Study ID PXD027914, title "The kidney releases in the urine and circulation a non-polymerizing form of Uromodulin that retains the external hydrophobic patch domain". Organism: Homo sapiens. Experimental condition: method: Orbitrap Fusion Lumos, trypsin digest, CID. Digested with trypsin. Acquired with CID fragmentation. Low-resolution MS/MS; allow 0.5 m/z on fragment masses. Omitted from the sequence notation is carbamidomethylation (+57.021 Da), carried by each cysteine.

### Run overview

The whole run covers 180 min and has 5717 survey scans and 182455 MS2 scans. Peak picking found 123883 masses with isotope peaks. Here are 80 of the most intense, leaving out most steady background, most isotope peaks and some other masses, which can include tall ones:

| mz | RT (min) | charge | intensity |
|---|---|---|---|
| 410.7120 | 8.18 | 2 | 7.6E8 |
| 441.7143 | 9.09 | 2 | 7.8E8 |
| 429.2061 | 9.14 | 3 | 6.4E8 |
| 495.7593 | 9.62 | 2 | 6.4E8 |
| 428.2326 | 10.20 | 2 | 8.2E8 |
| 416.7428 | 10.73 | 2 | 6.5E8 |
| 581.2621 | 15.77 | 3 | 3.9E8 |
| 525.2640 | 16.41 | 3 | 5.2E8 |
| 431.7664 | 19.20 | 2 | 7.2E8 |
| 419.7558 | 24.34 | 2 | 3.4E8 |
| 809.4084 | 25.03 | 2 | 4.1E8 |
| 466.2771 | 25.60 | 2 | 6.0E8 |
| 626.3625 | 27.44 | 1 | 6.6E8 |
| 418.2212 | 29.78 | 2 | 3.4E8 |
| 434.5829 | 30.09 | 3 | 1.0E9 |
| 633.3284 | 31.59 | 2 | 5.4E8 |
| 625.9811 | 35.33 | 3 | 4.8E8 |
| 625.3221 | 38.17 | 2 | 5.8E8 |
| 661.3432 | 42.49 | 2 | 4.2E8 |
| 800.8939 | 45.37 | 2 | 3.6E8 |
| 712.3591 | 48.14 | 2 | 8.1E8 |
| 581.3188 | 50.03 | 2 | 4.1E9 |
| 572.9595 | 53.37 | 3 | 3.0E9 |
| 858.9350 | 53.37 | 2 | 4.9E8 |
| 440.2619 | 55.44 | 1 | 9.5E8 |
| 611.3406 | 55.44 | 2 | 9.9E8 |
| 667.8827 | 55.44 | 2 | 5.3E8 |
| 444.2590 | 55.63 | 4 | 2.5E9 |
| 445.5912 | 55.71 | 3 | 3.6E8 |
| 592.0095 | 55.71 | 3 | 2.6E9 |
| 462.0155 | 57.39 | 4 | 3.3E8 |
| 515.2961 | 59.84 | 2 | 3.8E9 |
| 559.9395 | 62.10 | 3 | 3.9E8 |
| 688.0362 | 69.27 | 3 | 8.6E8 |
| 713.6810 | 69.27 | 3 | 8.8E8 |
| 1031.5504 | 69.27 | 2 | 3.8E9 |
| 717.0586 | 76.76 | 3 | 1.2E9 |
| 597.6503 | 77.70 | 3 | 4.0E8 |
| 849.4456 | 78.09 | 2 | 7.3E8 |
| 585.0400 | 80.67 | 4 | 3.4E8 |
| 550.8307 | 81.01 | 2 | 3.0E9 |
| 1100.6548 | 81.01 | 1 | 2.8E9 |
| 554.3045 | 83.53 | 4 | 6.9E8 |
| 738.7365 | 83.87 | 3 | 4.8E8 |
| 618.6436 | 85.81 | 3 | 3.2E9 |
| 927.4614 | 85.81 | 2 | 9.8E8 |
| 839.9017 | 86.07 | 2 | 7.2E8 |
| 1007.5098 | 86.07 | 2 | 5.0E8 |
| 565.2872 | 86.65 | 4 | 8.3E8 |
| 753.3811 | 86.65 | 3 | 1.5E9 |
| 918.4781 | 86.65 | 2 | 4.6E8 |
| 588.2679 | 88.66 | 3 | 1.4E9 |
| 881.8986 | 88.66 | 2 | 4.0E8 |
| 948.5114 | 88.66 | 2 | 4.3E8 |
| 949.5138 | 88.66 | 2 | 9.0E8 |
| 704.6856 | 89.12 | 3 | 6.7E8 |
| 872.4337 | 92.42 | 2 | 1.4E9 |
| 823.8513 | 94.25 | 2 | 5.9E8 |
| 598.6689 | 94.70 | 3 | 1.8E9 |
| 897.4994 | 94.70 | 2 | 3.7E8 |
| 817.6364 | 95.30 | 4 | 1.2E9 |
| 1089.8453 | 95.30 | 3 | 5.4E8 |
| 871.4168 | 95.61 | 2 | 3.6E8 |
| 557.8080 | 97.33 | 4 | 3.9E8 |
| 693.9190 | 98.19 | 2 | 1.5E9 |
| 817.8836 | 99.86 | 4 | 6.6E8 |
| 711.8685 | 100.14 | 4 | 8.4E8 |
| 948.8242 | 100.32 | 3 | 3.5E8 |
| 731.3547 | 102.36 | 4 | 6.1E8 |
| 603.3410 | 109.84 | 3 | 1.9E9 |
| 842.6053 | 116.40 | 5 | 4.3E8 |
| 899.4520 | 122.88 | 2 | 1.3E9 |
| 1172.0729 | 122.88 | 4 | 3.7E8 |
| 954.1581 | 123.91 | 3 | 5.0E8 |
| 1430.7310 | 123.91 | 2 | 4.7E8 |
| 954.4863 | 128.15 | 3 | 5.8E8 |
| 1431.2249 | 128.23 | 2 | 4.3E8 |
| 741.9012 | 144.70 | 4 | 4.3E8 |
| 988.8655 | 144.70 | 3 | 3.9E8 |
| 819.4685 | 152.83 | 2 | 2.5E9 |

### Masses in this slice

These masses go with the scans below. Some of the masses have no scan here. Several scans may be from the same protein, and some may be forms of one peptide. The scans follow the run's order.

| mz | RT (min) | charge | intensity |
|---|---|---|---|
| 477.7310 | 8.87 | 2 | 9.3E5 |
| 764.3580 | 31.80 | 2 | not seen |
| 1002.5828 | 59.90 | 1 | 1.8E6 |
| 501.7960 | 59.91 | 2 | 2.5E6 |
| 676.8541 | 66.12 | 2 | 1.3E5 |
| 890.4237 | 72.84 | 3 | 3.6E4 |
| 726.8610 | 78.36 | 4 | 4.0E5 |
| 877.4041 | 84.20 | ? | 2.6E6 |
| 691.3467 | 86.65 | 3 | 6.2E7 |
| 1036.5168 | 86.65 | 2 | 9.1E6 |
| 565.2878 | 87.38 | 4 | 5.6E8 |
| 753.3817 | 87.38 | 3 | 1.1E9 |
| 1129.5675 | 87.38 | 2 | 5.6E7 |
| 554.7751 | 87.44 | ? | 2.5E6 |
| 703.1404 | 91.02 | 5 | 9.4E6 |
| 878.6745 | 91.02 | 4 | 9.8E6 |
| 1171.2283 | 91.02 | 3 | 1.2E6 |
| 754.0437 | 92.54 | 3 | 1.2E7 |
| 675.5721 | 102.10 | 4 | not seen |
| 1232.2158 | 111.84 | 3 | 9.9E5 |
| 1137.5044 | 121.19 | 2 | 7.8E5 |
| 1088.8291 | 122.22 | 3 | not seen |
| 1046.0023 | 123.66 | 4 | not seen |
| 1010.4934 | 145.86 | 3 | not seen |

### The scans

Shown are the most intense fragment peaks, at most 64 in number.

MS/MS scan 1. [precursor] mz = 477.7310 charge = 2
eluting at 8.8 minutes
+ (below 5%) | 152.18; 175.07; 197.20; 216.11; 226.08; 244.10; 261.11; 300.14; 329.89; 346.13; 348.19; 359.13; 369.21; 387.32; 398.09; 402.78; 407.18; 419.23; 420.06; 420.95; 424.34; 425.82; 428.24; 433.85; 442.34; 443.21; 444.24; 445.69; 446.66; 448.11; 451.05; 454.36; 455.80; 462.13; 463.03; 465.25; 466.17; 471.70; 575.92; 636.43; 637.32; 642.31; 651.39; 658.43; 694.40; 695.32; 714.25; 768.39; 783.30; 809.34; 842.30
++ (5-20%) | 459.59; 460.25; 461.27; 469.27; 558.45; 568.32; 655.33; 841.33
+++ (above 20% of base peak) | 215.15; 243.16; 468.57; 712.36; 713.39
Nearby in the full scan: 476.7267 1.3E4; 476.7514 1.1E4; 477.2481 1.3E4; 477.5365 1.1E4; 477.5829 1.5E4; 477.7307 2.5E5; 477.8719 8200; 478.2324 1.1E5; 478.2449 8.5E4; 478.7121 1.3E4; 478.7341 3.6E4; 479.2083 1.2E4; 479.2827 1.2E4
Fragment matches:
215.15  a2
243.16  b2
261.11  y2
300.14  b3
387.32  b4
424.34  y3
444.24  b5
468.57  precursor-H2O++
568.32  y5
637.32  y6-H2O
655.33  y6
712.36  y7
713.39  y7 13C
841.33  y8
842.30  y8 13C
Likeliest peptide: LEGSGSYNK, firm
Protein: Immunoglobulin lambda variable 4-60 (IGLV4-60, A0A075B6I1)

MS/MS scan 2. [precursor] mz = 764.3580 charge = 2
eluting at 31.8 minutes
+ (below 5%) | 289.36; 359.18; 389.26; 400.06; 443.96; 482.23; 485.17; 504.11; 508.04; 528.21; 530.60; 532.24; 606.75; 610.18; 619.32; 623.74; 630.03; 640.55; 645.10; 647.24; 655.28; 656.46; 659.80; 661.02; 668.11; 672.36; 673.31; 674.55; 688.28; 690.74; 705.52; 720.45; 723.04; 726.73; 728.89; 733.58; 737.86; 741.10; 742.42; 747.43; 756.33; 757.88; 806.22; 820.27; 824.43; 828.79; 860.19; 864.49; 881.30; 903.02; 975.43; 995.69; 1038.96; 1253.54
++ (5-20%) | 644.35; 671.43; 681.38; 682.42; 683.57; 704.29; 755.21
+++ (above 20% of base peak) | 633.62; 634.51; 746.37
Fragment matches: -
Likeliest peptide: not identified

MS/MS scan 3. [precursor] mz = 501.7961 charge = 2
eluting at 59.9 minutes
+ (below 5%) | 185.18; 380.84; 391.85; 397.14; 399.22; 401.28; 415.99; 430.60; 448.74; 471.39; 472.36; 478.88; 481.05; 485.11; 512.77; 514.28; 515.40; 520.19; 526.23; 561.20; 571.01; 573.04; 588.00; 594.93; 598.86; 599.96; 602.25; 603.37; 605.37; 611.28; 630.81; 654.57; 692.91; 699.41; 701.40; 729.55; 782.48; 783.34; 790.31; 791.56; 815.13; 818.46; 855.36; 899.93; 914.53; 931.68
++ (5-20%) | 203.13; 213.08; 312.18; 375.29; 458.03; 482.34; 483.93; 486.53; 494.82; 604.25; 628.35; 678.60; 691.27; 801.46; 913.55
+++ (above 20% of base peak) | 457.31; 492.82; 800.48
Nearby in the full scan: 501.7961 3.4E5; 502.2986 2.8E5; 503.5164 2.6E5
Fragment matches:
203.13  y2
213.08  b2
312.18  b3
375.29  y4
399.22  b4
482.34  b5-H2O
492.82  precursor-H2O++
604.25  y6
605.37  y6 13C
611.28  b6-NH3
628.35  b6
691.27  y7
729.55  b7
782.48  b8-H2O
790.31  y8
800.48  b8
801.46  b8 13C
913.55  b9
914.53  b9 13C
Likeliest peptide: LVVSTQTALA, good
Protein: Albumin (ALB, P02769, Bos taurus), a common contaminant

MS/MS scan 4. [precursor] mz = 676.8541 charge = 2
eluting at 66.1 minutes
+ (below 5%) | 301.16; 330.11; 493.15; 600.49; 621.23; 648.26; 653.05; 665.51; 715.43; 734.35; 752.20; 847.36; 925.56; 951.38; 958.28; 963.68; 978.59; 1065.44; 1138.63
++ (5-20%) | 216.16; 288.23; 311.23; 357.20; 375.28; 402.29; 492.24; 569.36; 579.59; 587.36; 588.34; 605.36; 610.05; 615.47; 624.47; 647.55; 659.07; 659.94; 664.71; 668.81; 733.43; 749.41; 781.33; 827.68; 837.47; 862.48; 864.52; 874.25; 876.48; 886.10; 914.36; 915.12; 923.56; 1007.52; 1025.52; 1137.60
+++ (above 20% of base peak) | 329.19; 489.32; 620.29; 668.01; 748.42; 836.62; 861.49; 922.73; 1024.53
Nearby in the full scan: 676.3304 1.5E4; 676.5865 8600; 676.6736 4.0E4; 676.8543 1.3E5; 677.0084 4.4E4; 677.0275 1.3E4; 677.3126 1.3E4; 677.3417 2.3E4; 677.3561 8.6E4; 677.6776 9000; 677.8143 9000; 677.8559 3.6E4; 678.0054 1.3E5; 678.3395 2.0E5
Fragment matches:
216.16  b2
288.23  y2
301.16  a3
311.23  b3-H2O
329.19  b3
357.20  y3-H2O
375.28  y3
489.32  y4
492.24  b4
493.15  b4 13C
569.36  y9++
587.36  b5-H2O
605.36  b5
620.29  y5
621.23  y5 13C
668.01  precursor-H2O++
715.43  b6-H2O
733.43  b6
734.35  b6 13C
748.42  y6
749.41  y6 13C
847.36  b7-NH3
861.49  y7
862.48  y7 13C
864.52  b7
978.59  b8
1007.52  y8-NH3
1024.53  y8
1025.52  y8 13C
1065.44  b9
1137.60  y9
1138.63  y9 13C
Likeliest peptide: NTLYLQMNSLR, firm
Protein: Immunoglobulin heavy variable 3-74 (IGHV3-74, A0A0B4J1X5) (or a close relative)

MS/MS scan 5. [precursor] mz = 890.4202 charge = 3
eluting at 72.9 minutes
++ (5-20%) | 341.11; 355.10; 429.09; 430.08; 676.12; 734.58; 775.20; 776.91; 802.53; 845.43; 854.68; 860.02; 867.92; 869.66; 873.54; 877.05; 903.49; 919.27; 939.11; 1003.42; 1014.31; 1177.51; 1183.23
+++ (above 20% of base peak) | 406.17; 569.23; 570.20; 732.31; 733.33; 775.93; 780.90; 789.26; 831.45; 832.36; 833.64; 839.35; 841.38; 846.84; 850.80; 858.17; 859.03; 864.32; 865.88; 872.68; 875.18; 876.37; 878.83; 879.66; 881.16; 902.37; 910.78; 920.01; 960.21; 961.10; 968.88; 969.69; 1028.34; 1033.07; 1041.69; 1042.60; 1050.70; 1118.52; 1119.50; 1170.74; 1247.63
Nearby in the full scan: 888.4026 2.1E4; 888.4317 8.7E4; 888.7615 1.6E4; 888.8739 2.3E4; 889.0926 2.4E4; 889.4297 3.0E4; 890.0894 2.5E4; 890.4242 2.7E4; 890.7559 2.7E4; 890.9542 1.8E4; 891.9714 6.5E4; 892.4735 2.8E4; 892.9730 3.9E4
Fragment matches:
406.17  y3
569.23  y4
570.20  y4 13C
732.31  y5
831.45  y6
833.64  b14++
902.37  y7
903.49  y7 13C
920.01  b16++
968.88  y16++
969.69  b17++
1003.42  y8
1033.07  y17++
1118.52  y9
1119.50  y9 13C
1177.51  b10-H2O
1247.63  y10
Likeliest peptide: NTLYLQM[+15.9949]N[+0.9840]SLRAEDTAVYYCAR, tentative; alternatively NTLYLQ[+0.9840]M[+15.9949]NSLRAEDTAVYYCAR, speculative; alternatively NTLYLQM[+15.9949]NSLRAEDTAVYYCAR isolated at M+1, speculative; alternatively N[+0.9840]TLYLQM[+15.9949]NSLRAEDTAVYYCAR, speculative
Protein: Immunoglobulin heavy variable 3-74 (IGHV3-74, A0A0B4J1X5) (or a close relative)

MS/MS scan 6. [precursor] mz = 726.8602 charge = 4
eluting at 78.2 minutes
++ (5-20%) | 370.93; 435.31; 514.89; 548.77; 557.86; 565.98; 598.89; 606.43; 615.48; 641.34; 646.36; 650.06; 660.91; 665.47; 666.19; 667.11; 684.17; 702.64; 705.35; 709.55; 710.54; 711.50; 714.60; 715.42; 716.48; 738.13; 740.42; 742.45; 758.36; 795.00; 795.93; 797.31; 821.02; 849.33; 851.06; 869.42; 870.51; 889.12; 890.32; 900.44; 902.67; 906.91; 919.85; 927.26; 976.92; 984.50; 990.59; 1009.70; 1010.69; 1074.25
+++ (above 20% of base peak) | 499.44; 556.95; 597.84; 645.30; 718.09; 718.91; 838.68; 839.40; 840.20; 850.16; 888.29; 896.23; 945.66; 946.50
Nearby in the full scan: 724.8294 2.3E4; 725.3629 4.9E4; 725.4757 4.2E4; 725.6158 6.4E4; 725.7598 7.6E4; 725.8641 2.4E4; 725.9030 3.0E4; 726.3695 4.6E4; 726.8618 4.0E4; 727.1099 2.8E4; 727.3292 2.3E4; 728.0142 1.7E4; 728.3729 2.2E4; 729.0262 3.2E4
Fragment matches:
435.31  b7-H2O++
565.98  b9++
615.48  b10++
702.64  y12++
738.13  y13++
740.42  b6-H2O
742.45  b13-H2O++
758.36  b6
795.00  y14++
838.68  y15++
869.42  b7-H2O
888.29  y16++ or y23+++
900.44  y8
945.66  y17++
1009.70  y18++
1074.25  y19++
Likeliest peptide: ELHHLQEQN[+0.9840]VSNAFLDKGEFYIGSK, fair; alternatively ELHHLQEQ[+0.9840]NVSNAFLDKGEFYIGSK, speculative; alternatively ELHHLQEQNVSN[+0.9840]AFLDKGEFYIGSK, speculative
Protein: Ceruloplasmin (CP, P00450)

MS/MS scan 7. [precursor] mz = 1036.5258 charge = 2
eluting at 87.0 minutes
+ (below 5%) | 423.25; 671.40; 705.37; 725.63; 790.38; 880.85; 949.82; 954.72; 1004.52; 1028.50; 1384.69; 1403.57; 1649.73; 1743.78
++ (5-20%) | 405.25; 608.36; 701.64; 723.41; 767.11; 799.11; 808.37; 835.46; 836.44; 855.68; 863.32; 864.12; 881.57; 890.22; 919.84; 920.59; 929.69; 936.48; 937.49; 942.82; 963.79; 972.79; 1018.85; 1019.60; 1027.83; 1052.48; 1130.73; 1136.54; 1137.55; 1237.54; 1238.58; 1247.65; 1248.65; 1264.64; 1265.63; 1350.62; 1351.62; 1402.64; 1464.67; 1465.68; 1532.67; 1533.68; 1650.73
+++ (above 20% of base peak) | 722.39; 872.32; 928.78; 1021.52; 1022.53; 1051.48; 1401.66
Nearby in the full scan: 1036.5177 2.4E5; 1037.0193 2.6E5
Fragment matches:
405.25  y3-H2O
423.25  y3
608.36  y5
671.40  b6
705.37  y6-NH3
722.39  y6
723.41  y6 13C
767.11  y12++
790.38  b7-H2O
808.37  b7
835.46  y7
836.44  y7 13C
872.32  y14++
928.78  y15++
936.48  b8
937.49  b8 13C
1004.52  y8-NH3
1021.52  y8
1022.53  y8 13C
1027.83  precursor-H2O++
1051.48  b9
1052.48  b9 13C
1136.54  y9
1137.55  y9 13C
1237.54  b10
1238.58  b10 13C
1247.65  y10-NH3
1248.65  y10-NH3 13C
1264.64  y10
1265.63  y10 13C
1350.62  b11
1351.62  b11 13C
1384.69  y11-NH3
1401.66  y11
1402.64  y11 13C
1464.67  b12
1465.68  b12 13C
1532.67  y12
1533.68  y12 13C
1649.73  b14
Likeliest peptide: SELPIMHQDWLNGKEFK, firm

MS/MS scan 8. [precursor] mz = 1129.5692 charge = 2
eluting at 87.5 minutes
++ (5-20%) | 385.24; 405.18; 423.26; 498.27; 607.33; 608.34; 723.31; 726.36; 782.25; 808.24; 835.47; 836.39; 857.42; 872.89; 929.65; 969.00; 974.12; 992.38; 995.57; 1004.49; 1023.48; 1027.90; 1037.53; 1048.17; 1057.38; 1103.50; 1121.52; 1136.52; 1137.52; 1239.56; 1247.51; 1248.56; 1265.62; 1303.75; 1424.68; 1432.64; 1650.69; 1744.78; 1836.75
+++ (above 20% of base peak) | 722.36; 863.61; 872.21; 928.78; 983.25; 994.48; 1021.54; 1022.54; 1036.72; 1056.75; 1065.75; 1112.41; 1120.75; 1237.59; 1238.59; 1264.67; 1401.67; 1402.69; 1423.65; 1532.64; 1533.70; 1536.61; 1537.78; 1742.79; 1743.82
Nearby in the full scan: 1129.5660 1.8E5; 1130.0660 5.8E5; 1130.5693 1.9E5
Relative to scan 7, the neutral mass is about 186.09 Da heavier. The peaks in common include scan 7's y7, y8, y9, y10, y11, y12, y14++ and y15++. Shifted by that mass: that scan's b6 to 857.42 (b8 here), b7 to 994.48 (b9 here), b9 to 1237.59 (b11 here), b10 to 1423.65 (b12 here), b11 to 1536.61 (b13 here).
Fragment matches:
385.24  b4-H2O
405.18  y3-H2O
423.26  y3
498.27  b5-H2O
608.34  y5
722.36  y6
723.31  y6 13C
726.36  b7
835.47  y7
836.39  y7 13C
857.42  b8
872.21  y14++
928.78  y15++
983.25  b17++
994.48  b9
995.57  b9 13C
1004.49  y8-NH3
1021.54  y8
1022.54  y8 13C
1036.72  y17++
1056.75  b18++
1120.75  precursor-H2O++
1136.52  y9
1137.52  y9 13C
1237.59  b11
1238.59  b11 13C
1247.51  y10-NH3
1264.67  y10
1265.62  y10 13C
1401.67  y11
1402.69  y11 13C
1423.65  b12
1424.68  b12 13C
1532.64  y12
1536.61  b13
1537.78  b13 13C
1650.69  b14
1742.79  y14
Likeliest peptide: SVSELPIMHQDWLNGKEFK, firm

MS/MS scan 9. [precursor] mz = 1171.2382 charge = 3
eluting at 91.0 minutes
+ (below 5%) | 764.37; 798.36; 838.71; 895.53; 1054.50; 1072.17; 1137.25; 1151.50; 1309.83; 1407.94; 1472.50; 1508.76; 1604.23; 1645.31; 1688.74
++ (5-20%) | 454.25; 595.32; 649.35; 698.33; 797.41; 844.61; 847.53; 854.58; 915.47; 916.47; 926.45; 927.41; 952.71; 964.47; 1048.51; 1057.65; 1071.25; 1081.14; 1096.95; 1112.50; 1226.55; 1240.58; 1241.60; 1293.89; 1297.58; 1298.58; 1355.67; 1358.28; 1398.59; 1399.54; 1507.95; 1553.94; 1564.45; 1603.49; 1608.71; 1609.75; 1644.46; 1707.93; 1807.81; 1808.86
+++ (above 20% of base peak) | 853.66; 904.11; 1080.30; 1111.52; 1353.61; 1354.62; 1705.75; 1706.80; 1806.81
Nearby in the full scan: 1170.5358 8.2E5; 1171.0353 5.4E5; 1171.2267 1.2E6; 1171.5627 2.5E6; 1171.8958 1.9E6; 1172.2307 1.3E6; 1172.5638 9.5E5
Fragment matches:
649.35  y5
698.33  b6
764.37  y6
797.41  b7
798.36  b7 13C
847.53  b15++
853.66  y15++
904.11  b16++
926.45  b8
927.41  b8 13C
952.71  b17++
964.47  y8
1048.51  b19-H2O++
1054.50  b9
1057.65  b19++
1071.25  y19-H2O++
1080.30  y19++
1111.52  y9
1112.50  y9 13C
1151.50  b10-H2O
1226.55  y10
1240.58  b11
1241.60  b11 13C
1293.89  y23++
1297.58  y11
1298.58  y11 13C
1353.61  b12
1354.62  b12 13C
1358.28  y24++
1398.59  y12
1407.94  y25++
1472.50  y26++
1507.95  y27++
1553.94  b28++
1564.45  y28++
1603.49  b29++
1608.71  y14
1609.75  y14 13C
1644.46  y29++
1705.75  y15
1706.80  y15 13C
1806.81  b16
1807.81  b16 13C
Likeliest peptide: SHCIAEVEKDAIPENLPPLTADFAEDKDVCK, good
Protein: Albumin (ALB, P02769, Bos taurus), a common contaminant

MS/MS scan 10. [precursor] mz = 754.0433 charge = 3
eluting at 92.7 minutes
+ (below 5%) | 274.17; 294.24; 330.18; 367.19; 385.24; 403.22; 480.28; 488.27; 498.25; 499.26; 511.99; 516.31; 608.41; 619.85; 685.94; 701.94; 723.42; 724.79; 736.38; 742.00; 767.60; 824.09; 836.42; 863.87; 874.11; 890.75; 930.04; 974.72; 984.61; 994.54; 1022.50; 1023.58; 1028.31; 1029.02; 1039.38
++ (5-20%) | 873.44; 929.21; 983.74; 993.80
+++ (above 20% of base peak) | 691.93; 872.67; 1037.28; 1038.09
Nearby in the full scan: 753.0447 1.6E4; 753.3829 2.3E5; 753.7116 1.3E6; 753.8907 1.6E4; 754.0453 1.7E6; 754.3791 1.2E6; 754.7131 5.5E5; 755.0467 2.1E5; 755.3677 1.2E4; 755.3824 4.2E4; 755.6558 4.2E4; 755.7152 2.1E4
Fragment matches:
274.17  b3
294.24  y2
385.24  b4-H2O
403.22  b4
488.27  a5
516.31  b5
608.41  y5
691.93  y17+++
723.42  y6
824.09  y13++
872.67  y14++
929.21  y15++
983.74  b17++
993.80  y16++
994.54  b9
1037.28  y17++
Likeliest peptide: SVSELPIMHQDWLN[+0.9840]GKEFK isolated at M+1, good

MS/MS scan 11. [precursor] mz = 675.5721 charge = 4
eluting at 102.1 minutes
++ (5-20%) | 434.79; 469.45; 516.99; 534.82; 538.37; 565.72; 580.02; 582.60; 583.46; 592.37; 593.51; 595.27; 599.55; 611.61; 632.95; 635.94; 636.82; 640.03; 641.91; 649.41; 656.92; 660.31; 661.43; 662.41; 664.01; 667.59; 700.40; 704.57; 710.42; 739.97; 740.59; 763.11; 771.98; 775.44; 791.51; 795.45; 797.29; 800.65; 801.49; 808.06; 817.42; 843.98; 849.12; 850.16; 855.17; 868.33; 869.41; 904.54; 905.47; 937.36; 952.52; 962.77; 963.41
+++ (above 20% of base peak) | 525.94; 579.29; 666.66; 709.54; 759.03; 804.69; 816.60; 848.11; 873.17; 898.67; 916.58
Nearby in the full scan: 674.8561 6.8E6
Fragment matches:
534.82  b10++
592.37  b11++
595.27  b5
632.95  b12-H2O++
635.94  y11++
641.91  b12++
649.41  y5
709.54  y12++
759.03  y13++
771.98  b14++
797.29  b7
816.60  y14++
868.33  b8
873.17  y15++
916.58  y16++
937.36  b9-H2O
963.41  y8
Likeliest peptide: EHEAQSN[+0.9840]ASLDVFLGHTNVEELMK, fair; alternatively EHEAQ[+0.9840]SNASLDVFLGHTNVEELMK, speculative
Protein: Complement C1r subcomponent (C1R, P00736)

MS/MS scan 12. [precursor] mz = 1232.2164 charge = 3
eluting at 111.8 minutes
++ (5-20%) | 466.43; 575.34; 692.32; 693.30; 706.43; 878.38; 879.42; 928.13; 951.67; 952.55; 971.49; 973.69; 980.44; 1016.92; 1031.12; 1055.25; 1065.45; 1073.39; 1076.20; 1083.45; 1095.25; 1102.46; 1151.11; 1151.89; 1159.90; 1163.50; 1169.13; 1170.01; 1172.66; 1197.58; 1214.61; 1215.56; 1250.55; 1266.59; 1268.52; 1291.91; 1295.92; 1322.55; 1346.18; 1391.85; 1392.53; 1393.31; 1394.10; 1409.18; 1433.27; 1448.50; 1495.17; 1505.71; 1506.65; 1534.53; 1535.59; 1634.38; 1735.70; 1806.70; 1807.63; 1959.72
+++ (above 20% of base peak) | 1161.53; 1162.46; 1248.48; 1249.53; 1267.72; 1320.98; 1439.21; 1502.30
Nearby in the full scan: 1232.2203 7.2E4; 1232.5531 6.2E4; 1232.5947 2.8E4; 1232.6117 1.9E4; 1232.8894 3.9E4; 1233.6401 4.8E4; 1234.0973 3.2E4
Fragment matches:
692.32  b6
693.30  b6 13C
706.43  y6
878.38  y8
879.42  y8 13C
971.49  b17-H2O++
980.44  b17++
1016.92  y19++
1031.12  b18++
1073.39  y20-H2O++
1151.11  b20-H2O++
1159.90  b20++
1161.53  y11
1162.46  y11 13C
1214.61  y22++
1248.48  y12
1249.53  b11-H2O
1267.72  b22++
1409.18  b25++
1495.17  b27++
1502.30  y27++
1505.71  y14
1735.70  y16
1806.70  y17
1807.63  y17 13C
Likeliest peptide: ADDKVYPGEQ[+0.9840]YTYMLLATEEQSPGEGDGNCVTR, fair
Protein: Ceruloplasmin (CP, P00450), if the peptide is right

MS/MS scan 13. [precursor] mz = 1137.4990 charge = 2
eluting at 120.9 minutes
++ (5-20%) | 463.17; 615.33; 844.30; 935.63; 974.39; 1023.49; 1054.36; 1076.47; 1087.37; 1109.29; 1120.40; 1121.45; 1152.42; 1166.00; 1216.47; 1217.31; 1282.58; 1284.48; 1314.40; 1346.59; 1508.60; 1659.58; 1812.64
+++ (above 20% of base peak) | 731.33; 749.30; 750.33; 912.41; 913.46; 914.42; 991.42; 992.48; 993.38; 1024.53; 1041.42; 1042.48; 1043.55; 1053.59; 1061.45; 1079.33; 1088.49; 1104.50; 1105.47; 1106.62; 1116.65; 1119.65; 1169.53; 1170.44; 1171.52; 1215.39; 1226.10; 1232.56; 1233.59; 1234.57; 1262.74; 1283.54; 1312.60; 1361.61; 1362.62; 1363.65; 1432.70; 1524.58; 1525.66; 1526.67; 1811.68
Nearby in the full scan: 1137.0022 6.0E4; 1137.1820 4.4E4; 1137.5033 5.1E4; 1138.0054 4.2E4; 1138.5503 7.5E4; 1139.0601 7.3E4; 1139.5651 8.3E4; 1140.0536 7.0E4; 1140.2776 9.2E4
Fragment matches:
463.17  y4
615.33  b6
731.33  y7-H2O
749.30  y7
912.41  y8
974.39  b9-H2O
992.48  b9
993.38  b9 13C
1023.49  y9-H2O
1041.42  y9
1042.48  y9 13C
1088.49  b10-NH3
1105.47  b10
1106.62  b10 13C
1152.42  y10-NH3
1169.53  y10
1233.59  b11
1234.57  b11 13C
1282.58  y11
1362.62  b12
1363.65  b12 13C
1508.60  b13-NH3
1525.66  b13
1526.67  b13 13C
1659.58  y14
1811.68  b16
1812.64  b16 13C
Likeliest peptide: AACAQLN[+0.9840]DFLQEYGTQGCQV, fair; alternatively AACAQLNDFLQ[+0.9840]EYGTQGCQV, speculative
Protein: Complement C4-B (C4B, P0C0L5) (or a close relative), if the peptide is right

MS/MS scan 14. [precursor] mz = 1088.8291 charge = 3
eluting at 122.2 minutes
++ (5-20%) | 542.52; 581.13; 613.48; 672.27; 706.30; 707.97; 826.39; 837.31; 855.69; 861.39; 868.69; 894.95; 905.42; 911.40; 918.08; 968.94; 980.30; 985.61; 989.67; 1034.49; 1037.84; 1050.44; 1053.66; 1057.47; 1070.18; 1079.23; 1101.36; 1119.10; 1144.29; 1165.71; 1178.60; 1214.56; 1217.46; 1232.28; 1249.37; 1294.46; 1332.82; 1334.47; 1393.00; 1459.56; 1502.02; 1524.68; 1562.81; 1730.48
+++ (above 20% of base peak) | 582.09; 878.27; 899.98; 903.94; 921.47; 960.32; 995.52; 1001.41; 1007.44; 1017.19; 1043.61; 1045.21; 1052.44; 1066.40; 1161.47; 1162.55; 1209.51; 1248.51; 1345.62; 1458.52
Fragment matches:
706.30  y6
837.31  b7
878.27  y8
903.94  y17++
960.32  y18++
1007.44  y9
1017.19  y19++
1043.61  b18-H2O++
1052.44  b18++
1101.36  b9 or b19++
1161.47  y11
1162.55  y11 13C
1214.56  y22++ or b10-H2O
1248.51  y12
1249.37  y12 13C
1345.62  b11
Likeliest peptide: VYPGEQYTYMLLATEEQSPGEGDGNCVTR, good
Protein: Ceruloplasmin (CP, P00450)

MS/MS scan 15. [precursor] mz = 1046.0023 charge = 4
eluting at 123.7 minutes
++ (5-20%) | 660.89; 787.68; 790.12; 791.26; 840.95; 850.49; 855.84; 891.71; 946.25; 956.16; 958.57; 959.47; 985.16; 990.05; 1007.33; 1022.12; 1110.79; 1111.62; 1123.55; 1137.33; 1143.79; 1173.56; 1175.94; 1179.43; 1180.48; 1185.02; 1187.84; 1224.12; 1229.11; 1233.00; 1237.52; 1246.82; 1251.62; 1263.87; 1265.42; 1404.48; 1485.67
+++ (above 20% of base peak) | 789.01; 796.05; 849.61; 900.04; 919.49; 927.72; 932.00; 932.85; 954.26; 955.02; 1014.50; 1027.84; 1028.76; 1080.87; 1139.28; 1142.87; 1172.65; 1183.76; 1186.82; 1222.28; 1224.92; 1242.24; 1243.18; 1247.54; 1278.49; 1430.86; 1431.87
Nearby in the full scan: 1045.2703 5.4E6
Fragment matches: -
Likeliest peptide: unassigned

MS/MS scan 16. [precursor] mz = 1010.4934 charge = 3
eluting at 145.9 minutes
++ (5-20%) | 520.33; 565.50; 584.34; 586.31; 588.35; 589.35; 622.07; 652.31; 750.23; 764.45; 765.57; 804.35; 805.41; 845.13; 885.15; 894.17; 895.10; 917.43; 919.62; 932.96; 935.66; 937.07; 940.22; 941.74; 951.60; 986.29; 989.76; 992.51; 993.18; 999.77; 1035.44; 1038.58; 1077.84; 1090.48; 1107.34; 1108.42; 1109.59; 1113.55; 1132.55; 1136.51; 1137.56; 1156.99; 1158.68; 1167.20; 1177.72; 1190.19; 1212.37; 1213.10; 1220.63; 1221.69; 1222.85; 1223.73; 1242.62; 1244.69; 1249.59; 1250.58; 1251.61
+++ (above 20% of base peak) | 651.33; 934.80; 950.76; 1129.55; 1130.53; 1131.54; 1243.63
Fragment matches:
520.33  b4
565.50  y10++
588.35  y5
651.33  b5
804.35  y7
805.41  y7 13C
917.43  y8
950.76  b16++
999.77  b17++
1035.44  b9
1113.55  b19++
1129.55  y10
1130.53  y10 13C
1156.99  b20++
1190.19  y21++
1221.69  b21++
1242.62  y11
Likeliest peptide: KEVYMPSSIFQ[+0.9840]DDFVIPDISEPGTWK, fair; alternatively KEVYMPSSIFQDDFVIPDISEPGTWK isolated at M+1, speculative
Protein: Complement C4-B (C4B, P0C0L5) (or a close relative), if the peptide is right

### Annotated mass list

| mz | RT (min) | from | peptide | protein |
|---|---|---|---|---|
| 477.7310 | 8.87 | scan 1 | LEGSGSYNK | IGLV4-60 |
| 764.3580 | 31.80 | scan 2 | not assigned | - |
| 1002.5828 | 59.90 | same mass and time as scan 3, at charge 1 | LVVSTQTALA | ALB of Bos taurus, a contaminant |
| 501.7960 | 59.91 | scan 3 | LVVSTQTALA | ALB of Bos taurus, a contaminant |
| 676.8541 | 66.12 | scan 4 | NTLYLQMNSLR | IGHV3-74 (or a close relative) |
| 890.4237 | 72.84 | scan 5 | NTLYLQM[+15.9949]N[+0.9840]SLRAEDTAVYYCAR (modification uncertain) | IGHV3-74 (or a close relative) |
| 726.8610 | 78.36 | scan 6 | ELHHLQEQN[+0.9840]VSNAFLDKGEFYIGSK (site uncertain) | CP |
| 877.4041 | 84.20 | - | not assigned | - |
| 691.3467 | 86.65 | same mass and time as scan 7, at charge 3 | SELPIMHQDWLNGKEFK | - |
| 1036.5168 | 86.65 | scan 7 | SELPIMHQDWLNGKEFK | - |
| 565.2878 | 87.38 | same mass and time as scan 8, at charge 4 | SVSELPIMHQDWLNGKEFK | - |
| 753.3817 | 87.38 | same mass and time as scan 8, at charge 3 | SVSELPIMHQDWLNGKEFK | - |
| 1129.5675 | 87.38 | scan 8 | SVSELPIMHQDWLNGKEFK | - |
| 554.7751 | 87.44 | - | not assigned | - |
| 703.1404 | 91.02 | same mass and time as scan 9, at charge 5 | SHCIAEVEKDAIPENLPPLTADFAEDKDVCK | ALB of Bos taurus, a contaminant |
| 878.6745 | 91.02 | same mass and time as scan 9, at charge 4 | SHCIAEVEKDAIPENLPPLTADFAEDKDVCK | ALB of Bos taurus, a contaminant |
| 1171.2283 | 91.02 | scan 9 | SHCIAEVEKDAIPENLPPLTADFAEDKDVCK | ALB of Bos taurus, a contaminant |
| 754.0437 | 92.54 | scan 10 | SVSELPIMHQDWLN[+0.9840]GKEFK isolated at M+1 | - |
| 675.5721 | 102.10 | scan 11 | EHEAQSN[+0.9840]ASLDVFLGHTNVEELMK (site uncertain) | C1R |
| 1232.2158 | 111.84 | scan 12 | ADDKVYPGEQ[+0.9840]YTYMLLATEEQSPGEGDGNCVTR (uncertain) | CP, if the peptide is right |
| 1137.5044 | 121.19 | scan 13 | AACAQLN[+0.9840]DFLQEYGTQGCQV (uncertain) | C4B (or a close relative), if the peptide is right |
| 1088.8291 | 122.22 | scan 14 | VYPGEQYTYMLLATEEQSPGEGDGNCVTR | CP |
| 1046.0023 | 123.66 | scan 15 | not assigned | - |
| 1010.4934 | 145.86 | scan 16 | KEVYMPSSIFQ[+0.9840]DDFVIPDISEPGTWK (uncertain) | C4B (or a close relative), if the peptide is right |

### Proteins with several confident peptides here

- Scans 3 and 9: 2 peptides of Albumin (ALB, P02769, Bos taurus), a common contaminant. These scans cover residues 310-340 and 598-607 of its 607 residues.
- Scans 4 and 5: 2 peptides of Immunoglobulin heavy variable 3-74 (IGHV3-74, A0A0B4J1X5). These scans cover residues 96-117 of its 117 residues. Each could also come from a close relative.
- Scans 6 and 14: 2 peptides of Ceruloplasmin (CP, P00450). These scans cover residues 149-177 and 754-778 of its 1065 residues. Scan 12 may belong here too.